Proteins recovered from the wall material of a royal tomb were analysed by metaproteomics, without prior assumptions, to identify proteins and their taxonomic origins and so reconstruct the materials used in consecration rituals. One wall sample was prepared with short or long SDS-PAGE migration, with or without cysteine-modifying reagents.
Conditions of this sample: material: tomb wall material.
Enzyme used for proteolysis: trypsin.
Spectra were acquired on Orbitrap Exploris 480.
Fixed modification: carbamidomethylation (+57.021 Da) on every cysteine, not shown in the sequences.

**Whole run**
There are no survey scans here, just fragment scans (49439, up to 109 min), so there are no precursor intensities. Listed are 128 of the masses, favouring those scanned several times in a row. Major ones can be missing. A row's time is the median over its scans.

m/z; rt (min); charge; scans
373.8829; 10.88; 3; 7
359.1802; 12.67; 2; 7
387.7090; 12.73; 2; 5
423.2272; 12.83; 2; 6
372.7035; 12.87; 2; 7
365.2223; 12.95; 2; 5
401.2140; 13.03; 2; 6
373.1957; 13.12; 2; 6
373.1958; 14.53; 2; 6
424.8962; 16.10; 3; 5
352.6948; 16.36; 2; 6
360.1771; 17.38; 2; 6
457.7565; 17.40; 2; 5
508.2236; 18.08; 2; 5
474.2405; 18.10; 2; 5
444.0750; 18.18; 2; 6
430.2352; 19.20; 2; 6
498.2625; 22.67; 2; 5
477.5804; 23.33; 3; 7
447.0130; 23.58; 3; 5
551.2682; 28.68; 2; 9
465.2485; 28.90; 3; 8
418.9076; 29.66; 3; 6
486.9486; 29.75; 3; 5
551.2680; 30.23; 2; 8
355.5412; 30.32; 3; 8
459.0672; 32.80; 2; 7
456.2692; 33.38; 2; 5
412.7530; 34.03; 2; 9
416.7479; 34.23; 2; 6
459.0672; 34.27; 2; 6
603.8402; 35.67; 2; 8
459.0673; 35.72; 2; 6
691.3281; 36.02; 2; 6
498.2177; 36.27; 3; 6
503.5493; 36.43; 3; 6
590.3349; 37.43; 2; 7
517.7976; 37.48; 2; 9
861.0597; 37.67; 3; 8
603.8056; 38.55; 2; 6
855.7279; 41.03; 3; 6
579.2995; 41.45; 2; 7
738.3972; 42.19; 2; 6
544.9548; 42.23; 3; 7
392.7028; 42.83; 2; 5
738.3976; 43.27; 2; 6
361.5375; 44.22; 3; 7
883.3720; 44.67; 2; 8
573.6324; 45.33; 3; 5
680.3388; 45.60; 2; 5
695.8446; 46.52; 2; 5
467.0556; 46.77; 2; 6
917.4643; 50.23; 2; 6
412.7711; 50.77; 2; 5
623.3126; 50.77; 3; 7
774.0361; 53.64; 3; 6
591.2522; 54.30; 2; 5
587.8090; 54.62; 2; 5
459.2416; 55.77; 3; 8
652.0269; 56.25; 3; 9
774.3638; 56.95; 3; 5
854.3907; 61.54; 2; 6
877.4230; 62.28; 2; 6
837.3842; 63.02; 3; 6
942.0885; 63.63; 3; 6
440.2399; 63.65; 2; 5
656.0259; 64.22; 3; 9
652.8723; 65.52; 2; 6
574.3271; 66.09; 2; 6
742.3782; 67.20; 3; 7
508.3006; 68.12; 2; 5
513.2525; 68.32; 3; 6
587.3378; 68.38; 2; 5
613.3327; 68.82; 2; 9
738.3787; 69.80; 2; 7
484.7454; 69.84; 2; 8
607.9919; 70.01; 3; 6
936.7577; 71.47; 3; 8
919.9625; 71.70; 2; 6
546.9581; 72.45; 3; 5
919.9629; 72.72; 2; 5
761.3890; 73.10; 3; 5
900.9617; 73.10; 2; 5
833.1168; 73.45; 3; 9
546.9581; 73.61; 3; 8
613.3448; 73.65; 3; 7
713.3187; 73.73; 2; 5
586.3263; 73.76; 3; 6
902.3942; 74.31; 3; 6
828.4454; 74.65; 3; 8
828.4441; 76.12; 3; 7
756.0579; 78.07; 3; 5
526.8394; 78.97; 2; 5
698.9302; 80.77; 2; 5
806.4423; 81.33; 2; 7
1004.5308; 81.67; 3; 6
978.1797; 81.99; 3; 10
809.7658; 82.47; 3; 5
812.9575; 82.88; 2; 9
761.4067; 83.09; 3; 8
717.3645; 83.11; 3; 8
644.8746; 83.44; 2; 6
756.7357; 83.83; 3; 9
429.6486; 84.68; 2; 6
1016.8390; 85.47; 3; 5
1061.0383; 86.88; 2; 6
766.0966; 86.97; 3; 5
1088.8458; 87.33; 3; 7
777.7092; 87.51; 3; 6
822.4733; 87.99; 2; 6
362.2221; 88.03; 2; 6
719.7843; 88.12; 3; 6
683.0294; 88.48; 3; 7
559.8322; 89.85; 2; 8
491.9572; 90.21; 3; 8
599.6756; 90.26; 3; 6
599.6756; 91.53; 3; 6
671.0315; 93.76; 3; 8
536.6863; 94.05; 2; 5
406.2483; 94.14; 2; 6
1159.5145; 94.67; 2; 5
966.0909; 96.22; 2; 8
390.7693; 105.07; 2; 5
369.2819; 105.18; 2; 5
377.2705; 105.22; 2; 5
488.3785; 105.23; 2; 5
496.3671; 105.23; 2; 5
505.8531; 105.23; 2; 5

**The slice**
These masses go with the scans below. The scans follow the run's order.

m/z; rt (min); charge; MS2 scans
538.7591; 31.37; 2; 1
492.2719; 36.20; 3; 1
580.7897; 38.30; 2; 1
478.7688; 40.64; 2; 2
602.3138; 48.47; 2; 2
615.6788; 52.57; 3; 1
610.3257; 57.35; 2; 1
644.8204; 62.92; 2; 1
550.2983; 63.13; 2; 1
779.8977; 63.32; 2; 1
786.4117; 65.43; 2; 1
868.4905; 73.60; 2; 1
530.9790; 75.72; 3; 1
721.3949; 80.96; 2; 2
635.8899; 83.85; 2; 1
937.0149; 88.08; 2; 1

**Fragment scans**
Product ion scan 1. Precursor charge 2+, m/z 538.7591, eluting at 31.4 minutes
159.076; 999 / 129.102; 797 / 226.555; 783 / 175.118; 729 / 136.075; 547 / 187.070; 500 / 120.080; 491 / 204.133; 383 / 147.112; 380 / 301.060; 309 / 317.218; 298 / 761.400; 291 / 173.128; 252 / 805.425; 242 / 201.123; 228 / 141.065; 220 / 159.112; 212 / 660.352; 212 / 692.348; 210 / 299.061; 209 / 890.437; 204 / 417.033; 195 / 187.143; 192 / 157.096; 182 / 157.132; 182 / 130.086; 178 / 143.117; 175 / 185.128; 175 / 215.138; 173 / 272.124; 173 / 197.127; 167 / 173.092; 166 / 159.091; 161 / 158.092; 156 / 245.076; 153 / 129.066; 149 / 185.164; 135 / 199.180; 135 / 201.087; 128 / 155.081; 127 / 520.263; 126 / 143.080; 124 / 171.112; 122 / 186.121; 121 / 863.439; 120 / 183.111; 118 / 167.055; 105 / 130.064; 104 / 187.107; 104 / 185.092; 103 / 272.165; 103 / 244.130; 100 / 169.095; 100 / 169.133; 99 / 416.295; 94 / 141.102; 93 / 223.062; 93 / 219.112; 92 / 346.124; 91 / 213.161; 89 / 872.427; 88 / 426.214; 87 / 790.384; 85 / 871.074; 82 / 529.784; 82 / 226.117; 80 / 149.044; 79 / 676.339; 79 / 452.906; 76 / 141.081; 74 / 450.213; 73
First choice: DAETDEVLGK, probability 0.99
Assigned peaks: y1-H2O 129.102; y1-NH3 130.086; y1 147.112; a2 159.076; y2-H2O 186.121; b2 187.070; y2-NH3 187.107; y2 204.133; y3 317.218; int ETD 346.124; y6 660.352; y7 761.400; y8-H2O 872.427; y8 890.437

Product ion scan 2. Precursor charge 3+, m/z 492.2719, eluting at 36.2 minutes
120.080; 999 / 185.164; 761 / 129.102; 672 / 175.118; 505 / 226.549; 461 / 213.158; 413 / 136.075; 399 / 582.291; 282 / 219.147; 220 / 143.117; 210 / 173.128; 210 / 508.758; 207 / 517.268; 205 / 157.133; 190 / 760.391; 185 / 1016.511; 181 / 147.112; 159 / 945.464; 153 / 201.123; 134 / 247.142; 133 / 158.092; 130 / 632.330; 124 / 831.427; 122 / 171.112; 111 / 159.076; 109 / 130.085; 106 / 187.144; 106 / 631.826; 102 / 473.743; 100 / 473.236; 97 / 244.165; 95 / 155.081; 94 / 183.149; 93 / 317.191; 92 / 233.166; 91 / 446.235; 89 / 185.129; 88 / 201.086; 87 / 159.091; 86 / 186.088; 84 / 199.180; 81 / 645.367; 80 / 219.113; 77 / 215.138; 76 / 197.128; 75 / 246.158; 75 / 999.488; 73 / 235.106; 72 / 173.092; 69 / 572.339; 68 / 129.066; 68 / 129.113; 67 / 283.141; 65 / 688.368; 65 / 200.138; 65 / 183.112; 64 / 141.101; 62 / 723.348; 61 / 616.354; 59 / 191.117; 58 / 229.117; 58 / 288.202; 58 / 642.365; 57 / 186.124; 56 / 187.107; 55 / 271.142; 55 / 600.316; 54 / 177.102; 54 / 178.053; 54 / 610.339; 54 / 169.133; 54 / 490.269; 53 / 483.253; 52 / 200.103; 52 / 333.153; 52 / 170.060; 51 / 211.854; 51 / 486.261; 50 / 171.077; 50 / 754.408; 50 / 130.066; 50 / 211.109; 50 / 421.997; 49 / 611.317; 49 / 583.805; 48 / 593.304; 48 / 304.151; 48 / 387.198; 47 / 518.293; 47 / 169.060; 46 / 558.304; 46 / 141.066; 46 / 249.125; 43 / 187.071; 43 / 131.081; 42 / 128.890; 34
First choice: VLVFANADKAEAAR, probability 0.99
Assigned peaks: F immonium 120.080; R immonium 129.113; y1-NH3 158.092; int AD-CO 159.076; int AE-CO 173.092; y1 175.118; a2 185.164; int AN 186.088; int AD 187.071; int FA-CO 191.117; int KA 200.138; int AE 201.086; b2 213.158; int FA 219.113; int VF-CO 219.147; y2 246.158; int VF 247.142; y3 317.191; int FAN 333.153; y4 446.235; y9 2+ 473.236; parent-H2O 3+ 486.261; y10 2+ 508.758; y5 517.268; y11 2+ 582.291; y12 2+ 631.826; y12 2+ iso1 632.330; y6 645.367; y13 2+ 688.368; y7 760.391; y8 831.427; y9 945.464; y10-NH3 999.488; y10 1016.511

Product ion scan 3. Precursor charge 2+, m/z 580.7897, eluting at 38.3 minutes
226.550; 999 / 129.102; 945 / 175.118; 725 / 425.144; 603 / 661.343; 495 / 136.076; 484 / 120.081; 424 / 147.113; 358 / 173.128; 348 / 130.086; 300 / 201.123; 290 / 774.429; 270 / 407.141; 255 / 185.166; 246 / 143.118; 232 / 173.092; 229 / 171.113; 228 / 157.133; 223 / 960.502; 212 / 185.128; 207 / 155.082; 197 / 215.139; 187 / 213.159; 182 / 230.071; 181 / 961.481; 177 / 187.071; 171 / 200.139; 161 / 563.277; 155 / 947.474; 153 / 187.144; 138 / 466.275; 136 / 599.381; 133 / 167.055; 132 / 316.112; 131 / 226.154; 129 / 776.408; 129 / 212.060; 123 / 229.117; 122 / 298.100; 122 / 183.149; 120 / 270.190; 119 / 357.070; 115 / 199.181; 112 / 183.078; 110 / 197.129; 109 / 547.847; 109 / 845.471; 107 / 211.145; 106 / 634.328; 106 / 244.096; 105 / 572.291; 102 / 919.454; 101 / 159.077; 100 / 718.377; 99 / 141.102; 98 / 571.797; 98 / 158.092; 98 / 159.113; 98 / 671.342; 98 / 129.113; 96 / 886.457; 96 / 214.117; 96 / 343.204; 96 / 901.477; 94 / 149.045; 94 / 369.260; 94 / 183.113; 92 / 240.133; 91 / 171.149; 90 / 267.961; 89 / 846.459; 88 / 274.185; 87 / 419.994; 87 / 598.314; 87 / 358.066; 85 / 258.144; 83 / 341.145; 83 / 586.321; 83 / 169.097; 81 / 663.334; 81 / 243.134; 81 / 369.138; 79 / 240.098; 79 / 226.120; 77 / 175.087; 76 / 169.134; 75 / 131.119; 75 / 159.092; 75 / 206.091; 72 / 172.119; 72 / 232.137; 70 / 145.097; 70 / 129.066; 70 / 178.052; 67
First choice: EADAICQVVR, probability 0.99
Assigned peaks: R immonium 129.113; y1-NH3 158.092; a2 173.092; y1 175.118; b2-H2O 183.078; y2 274.185; b3-H2O 298.100; b3 316.112; b4-H2O 369.138; y5 661.343; y6 774.429; y7 845.471; y8 960.502

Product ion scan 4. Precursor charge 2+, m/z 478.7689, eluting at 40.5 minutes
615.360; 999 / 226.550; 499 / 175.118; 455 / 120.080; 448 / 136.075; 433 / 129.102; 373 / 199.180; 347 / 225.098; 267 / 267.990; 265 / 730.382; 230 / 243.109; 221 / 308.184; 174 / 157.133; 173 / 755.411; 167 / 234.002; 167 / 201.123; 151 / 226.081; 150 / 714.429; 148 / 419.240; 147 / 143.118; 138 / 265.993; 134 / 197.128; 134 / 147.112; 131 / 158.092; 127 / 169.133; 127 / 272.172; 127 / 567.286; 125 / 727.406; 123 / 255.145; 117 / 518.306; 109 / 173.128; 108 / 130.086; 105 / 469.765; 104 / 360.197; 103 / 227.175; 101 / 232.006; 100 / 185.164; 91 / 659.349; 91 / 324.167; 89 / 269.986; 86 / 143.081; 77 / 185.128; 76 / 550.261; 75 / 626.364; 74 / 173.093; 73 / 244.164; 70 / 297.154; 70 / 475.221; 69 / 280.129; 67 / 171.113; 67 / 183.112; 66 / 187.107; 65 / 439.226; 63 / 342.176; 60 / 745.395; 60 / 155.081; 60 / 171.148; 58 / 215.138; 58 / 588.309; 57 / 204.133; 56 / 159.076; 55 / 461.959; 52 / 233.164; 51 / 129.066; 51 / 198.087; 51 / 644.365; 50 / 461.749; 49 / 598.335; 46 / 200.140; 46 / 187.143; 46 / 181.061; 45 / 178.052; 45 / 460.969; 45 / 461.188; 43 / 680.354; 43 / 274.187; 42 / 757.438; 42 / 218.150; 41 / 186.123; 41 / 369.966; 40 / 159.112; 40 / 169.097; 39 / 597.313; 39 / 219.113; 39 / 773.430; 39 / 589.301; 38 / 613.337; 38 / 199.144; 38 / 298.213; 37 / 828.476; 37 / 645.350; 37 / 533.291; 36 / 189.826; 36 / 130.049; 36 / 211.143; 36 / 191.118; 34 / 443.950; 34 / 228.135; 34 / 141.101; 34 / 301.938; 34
First choice: QNVPVFPR, probability 0.99
Assigned peaks: F immonium 120.080; y1-NH3 158.092; y1 175.118; b2-H2O 225.098; b2-NH3 226.081; b2 243.109; y2-NH3 255.145; y2 272.172; y5 2+ 308.184; b3-H2O 324.167; b3 342.176; y3 419.240; b4 439.226; parent-H2O 2+ 469.765; y4 518.306; y5-NH3 598.335; y5 615.360; y6 714.429; y7 828.476

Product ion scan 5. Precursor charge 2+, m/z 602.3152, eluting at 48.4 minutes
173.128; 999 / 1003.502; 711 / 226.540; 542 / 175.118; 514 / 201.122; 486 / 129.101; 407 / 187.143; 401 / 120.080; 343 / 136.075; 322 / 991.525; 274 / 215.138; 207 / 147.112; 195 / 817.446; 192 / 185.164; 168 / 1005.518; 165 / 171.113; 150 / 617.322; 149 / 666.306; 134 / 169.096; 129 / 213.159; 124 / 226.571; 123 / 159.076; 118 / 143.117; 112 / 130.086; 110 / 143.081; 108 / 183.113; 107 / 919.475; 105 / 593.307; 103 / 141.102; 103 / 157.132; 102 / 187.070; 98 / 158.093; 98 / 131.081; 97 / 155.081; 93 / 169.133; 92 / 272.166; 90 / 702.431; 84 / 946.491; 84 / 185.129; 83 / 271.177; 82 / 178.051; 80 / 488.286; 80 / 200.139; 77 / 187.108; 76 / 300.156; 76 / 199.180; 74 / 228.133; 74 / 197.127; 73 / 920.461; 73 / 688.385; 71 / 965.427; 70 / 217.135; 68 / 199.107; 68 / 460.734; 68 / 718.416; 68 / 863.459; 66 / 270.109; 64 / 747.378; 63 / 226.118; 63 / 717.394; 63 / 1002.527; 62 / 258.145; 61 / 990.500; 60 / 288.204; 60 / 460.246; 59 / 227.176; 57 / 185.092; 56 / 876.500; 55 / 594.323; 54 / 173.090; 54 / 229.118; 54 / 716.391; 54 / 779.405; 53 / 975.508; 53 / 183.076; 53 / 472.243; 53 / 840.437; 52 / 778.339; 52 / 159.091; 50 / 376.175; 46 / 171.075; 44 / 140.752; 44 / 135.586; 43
First choice: TVGETVEELAR, probability 0.99
Assigned peaks: y1-NH3 158.093; a2 173.128; y1 175.118; b2-H2O 183.113; b2 201.122; b3 258.145; y5-H2O 2+ 300.156; y4 488.286; parent-H2O 2+ 593.307; y5 617.322; y6 716.391; y7 817.446; y8 946.491; y9 1003.502

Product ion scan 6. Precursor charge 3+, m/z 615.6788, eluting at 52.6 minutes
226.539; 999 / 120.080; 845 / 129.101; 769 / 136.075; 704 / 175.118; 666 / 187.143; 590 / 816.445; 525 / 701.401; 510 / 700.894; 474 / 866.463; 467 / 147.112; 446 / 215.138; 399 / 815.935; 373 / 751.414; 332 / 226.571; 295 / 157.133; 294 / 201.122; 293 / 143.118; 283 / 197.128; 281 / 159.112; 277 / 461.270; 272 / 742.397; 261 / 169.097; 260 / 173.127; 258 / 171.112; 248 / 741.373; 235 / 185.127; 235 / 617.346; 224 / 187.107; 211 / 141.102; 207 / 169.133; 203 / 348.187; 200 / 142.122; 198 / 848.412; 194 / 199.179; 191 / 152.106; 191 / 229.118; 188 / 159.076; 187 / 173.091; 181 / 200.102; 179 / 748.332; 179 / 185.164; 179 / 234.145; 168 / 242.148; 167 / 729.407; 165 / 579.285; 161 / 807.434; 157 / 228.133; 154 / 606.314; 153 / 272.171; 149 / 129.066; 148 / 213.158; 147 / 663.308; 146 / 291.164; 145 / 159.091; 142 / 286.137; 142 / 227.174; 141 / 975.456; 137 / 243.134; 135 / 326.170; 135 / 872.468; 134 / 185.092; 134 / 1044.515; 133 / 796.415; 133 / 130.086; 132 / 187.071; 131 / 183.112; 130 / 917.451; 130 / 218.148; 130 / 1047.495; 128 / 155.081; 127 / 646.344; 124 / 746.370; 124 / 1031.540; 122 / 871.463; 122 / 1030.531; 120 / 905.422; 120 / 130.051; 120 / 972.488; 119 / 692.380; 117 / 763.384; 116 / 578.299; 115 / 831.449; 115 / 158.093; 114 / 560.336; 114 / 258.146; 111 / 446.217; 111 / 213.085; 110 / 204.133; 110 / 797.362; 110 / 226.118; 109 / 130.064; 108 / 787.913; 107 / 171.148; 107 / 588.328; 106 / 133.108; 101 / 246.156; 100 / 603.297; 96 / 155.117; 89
First choice: LTETPERPYVVVLGGSK, probability 0.90
Assigned peaks: y1-H2O 129.101; y1-NH3 130.086; Y immonium 136.075; y1 147.112; a2 187.143; b2-H2O 197.128; b2 215.138; int LGG 228.133; y2 234.145; y3 291.164; b3-H2O 326.170; y4 348.187; y5 461.270; y6 560.336; y13-NH3 2+ 692.380; y13 2+ 700.894; y13 2+ iso1 701.401; y14 2+ 751.414; y15-NH3 2+ 807.434; y15 2+ 815.935; y16 2+ 866.463

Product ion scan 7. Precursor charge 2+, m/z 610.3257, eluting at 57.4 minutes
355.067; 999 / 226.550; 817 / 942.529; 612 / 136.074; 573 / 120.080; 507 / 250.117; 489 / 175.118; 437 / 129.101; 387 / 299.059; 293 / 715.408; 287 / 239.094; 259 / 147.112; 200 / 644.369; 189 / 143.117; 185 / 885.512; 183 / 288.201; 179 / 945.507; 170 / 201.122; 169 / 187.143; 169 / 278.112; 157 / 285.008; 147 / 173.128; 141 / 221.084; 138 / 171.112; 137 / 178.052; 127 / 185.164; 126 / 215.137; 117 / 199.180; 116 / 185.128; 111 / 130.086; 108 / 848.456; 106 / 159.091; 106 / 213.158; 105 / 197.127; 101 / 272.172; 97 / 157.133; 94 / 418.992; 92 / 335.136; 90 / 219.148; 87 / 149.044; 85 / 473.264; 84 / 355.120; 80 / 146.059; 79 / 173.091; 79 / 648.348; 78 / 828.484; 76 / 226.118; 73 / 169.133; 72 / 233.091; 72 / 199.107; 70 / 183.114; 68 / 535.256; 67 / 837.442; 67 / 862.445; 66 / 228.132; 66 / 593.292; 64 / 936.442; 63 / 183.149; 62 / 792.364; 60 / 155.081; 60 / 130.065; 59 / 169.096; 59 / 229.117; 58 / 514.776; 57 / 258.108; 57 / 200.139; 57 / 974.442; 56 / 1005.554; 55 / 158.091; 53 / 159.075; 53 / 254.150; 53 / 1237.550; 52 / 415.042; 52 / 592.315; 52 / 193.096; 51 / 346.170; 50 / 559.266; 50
First choice: NYGGLAGGIEIR, probability 0.99
Assigned peaks: Y immonium 136.074; y1-NH3 158.091; y1 175.118; int GGL 228.132; a2 250.117; b2 278.112; y2 288.201; b3 335.136; y6 644.369; y7 715.408; y8 828.484; y9 885.512; y10 942.529

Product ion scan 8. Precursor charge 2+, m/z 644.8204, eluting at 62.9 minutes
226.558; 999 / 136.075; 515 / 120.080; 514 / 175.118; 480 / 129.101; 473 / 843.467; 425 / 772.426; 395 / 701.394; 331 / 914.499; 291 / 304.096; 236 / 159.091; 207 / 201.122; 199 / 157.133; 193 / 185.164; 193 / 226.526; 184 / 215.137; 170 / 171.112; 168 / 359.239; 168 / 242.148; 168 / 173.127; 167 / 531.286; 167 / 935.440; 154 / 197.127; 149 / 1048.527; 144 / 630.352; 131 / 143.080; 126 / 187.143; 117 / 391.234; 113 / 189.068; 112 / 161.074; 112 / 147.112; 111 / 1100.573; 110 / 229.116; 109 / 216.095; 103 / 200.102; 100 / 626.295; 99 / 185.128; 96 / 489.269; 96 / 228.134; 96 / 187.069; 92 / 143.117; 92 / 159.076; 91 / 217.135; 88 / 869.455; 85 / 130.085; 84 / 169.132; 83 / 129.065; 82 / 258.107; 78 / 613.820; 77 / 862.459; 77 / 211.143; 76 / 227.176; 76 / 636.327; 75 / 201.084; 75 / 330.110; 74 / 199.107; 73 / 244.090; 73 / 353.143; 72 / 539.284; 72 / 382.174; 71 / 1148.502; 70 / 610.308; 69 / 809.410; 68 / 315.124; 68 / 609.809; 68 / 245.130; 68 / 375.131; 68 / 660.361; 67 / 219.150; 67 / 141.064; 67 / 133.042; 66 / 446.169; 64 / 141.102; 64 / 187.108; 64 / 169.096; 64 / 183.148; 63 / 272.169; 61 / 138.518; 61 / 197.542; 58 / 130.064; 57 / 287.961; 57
First choice: GMDAAAAAVGDALR, probability 0.99
Assigned peaks: a2 161.074; y1 175.118; b2 189.068; int AVG 228.134; int AAV 242.148; int GDA 244.090; int DAA 258.107; b3 304.096; y3 359.239; b4 375.131; b5 446.169; y5 531.286; y6 630.352; y7 701.394; y8 772.426; y9 843.467; y10 914.499; y12 1100.573

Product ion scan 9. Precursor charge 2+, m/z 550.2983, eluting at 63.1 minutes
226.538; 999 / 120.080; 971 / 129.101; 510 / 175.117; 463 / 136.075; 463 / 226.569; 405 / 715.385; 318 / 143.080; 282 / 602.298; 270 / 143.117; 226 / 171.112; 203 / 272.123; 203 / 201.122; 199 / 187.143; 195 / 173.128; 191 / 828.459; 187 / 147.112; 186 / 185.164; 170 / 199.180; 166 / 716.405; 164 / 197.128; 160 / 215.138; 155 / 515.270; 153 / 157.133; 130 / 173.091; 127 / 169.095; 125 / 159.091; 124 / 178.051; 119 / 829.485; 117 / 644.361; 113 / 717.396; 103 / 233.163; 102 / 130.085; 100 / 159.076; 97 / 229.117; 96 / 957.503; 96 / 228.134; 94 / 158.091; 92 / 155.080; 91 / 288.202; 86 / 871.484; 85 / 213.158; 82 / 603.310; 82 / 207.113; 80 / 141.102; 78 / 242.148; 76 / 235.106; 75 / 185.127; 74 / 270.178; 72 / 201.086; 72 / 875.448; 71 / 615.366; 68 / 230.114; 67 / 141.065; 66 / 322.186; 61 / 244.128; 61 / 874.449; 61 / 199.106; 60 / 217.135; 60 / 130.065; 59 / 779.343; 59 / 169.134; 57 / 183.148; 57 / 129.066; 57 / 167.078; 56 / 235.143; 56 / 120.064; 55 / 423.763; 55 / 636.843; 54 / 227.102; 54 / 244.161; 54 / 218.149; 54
First choice: AAELLSGPWR, probability 0.99
Assigned peaks: b2 143.080; y1-NH3 158.091; W immonium 159.091; y1 175.117; a3 244.128; b3 272.123; y4 515.270; y5 602.298; y6 715.385; y7 828.459; y8 957.503

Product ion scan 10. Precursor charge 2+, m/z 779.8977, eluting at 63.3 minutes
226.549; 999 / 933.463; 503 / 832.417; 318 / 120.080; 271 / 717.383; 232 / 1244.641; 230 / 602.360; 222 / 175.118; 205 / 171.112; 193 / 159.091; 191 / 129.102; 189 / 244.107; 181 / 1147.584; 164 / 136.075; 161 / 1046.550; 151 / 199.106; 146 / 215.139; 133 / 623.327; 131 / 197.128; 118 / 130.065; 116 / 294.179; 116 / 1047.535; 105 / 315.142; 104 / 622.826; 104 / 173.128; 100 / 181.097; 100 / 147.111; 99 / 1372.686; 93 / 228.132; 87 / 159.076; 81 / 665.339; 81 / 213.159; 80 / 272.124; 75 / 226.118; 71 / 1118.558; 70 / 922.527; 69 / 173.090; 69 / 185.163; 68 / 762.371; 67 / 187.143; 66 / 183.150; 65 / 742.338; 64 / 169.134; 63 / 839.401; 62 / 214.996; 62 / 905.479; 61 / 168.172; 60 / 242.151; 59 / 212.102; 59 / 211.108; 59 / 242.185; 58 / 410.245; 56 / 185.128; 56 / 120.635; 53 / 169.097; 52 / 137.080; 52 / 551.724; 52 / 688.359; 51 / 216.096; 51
First choice: WGAPTITN(deam)DGVTVAR, probability 0.99
Assigned peaks: W immonium 159.091; y1 175.118; int GAP 226.118; b2 244.107; int DGV 272.124; b3 315.142; y6 602.360; y12 2+ 622.826; y12 2+ iso1 623.327; y7 717.383; y8 832.417; y9 933.463; y10 1046.550; y11 1147.584; y12 1244.641; y14 1372.686

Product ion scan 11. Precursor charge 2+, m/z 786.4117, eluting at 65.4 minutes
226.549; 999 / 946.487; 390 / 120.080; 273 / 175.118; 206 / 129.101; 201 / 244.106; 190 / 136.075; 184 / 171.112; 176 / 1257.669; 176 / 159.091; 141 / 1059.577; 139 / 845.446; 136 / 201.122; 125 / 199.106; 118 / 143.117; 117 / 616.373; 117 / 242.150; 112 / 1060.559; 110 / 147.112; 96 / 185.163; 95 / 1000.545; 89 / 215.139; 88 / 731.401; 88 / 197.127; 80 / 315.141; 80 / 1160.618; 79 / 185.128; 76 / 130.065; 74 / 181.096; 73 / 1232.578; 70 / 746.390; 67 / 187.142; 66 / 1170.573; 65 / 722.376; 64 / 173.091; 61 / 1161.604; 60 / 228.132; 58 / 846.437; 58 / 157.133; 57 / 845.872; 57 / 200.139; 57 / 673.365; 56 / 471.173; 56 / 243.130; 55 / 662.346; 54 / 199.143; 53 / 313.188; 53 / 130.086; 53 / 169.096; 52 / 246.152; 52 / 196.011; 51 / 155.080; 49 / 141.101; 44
First choice: not identified

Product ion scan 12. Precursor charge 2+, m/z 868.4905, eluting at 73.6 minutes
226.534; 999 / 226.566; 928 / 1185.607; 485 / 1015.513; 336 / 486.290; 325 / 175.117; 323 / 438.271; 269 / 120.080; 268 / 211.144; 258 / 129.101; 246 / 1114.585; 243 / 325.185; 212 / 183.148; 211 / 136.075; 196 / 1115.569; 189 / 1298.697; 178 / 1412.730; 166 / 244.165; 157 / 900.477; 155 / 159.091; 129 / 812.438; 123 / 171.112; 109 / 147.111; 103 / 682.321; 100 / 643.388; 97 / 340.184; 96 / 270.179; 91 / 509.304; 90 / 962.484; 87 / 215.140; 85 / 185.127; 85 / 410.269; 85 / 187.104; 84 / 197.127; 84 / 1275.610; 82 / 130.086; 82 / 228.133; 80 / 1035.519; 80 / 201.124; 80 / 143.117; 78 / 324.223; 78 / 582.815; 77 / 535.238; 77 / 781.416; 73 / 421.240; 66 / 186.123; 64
First choice: IPLNIAVDQEGGALVAR, probability 0.99
Assigned peaks: y1 175.117; a2 183.148; b2 211.144; b3 324.223; int PLN 325.185; b4-NH3 421.240; b4 438.271; int PLNIA 509.304; y7 643.388; y9 900.477; y10 1015.513; y11 1114.585; y12 1185.607; y13 1298.697; y14 1412.730

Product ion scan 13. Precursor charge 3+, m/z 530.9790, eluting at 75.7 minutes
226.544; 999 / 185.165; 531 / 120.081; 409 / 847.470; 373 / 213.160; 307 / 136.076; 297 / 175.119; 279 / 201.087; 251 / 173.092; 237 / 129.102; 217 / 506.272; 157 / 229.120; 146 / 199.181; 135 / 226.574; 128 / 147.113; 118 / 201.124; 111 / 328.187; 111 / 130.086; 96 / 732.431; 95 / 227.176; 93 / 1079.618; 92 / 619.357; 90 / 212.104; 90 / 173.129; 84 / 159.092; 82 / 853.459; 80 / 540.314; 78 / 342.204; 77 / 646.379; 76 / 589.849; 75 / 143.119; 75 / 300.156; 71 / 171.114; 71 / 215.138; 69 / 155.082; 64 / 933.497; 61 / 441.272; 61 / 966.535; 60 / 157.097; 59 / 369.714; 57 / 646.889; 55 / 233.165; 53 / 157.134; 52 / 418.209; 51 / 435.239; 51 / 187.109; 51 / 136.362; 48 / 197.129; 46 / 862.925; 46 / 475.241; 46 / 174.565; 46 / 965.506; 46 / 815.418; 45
First choice: no confident match

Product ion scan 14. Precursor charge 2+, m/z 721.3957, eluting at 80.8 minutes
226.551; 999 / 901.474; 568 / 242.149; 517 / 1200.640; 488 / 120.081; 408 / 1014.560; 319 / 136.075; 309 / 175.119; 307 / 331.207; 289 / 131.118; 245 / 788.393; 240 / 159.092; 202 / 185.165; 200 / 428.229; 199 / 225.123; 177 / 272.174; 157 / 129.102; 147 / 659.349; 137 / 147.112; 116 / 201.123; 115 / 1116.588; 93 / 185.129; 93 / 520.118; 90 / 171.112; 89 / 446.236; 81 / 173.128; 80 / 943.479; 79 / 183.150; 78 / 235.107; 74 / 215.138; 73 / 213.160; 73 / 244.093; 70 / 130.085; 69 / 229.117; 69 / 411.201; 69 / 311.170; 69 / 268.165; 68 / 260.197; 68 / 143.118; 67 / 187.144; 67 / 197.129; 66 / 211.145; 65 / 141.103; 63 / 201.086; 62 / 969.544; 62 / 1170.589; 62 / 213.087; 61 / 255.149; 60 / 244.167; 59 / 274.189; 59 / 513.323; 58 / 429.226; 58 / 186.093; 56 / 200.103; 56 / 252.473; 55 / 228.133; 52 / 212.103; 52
First choice: LQWILENVDGVR, probability 0.75; alternatively IQWILENVDGVR, probability 0.25
Assigned peaks for the leading candidate: W immonium 159.092; y1 175.119; b2-NH3 225.123; b2 242.149; int EN 244.093; y2 274.189; y3 331.207; b3-NH3 411.201; b3 428.229; y4 446.236; y6 659.349; y7 788.393; y8 901.474; y9 1014.560; y10 1200.640

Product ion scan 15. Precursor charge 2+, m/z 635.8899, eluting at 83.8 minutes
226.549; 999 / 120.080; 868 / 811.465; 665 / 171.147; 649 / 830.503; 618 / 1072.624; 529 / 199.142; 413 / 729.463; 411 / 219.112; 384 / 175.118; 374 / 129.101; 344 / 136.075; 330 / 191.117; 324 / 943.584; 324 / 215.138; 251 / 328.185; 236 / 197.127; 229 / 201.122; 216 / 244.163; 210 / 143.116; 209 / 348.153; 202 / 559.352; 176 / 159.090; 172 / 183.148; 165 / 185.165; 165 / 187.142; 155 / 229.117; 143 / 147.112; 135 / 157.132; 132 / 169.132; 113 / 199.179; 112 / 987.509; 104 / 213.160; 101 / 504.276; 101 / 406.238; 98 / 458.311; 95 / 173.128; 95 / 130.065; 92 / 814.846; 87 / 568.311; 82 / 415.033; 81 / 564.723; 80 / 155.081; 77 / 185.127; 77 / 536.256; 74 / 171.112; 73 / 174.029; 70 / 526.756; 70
First choice: VVELTGLTGILR, probability 0.99
Assigned peaks: a2 171.147; y1 175.118; b2 199.142; b3 328.185; y4 458.311; y5 559.352; y7 729.463; y8 830.503; y9 943.584; y10 1072.624

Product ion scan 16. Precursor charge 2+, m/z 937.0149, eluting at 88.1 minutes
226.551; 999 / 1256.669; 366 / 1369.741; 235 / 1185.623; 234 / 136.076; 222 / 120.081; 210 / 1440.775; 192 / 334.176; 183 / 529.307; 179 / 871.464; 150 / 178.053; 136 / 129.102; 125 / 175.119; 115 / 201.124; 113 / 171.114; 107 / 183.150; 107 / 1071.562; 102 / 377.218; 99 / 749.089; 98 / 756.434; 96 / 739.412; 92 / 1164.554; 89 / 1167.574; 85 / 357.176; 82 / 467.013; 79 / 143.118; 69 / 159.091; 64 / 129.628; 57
First choice: YGLVALANSLDQVGPVTR, probability 0.99
Assigned peaks: Y immonium 136.076; int GL-CO 143.118; int GL 171.114; y1 175.119; int SL 201.124; b3 334.176; int LDQ 357.176; y5 529.307; y7-NH3 739.412; y7 756.434; y8 871.464; y11 1185.623; y12 1256.669; y13 1369.741; y14 1440.775

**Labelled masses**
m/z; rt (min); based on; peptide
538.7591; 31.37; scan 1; DAETDEVLGK
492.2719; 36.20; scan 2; VLVFANADKAEAAR
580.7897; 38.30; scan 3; EADAICQVVR
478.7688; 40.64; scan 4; QNVPVFPR
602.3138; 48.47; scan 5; TVGETVEELAR
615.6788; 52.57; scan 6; LTETPERPYVVVLGGSK
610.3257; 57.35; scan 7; NYGGLAGGIEIR
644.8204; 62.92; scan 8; GMDAAAAAVGDALR
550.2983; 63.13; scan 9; AAELLSGPWR
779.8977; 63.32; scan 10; WGAPTITN(deam)DGVTVAR
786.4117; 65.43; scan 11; no label
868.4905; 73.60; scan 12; IPLNIAVDQEGGALVAR
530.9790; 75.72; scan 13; no label
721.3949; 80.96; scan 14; LQWILENVDGVR (I or L uncertain)
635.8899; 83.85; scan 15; VVELTGLTGILR
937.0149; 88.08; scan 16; YGLVALANSLDQVGPVTR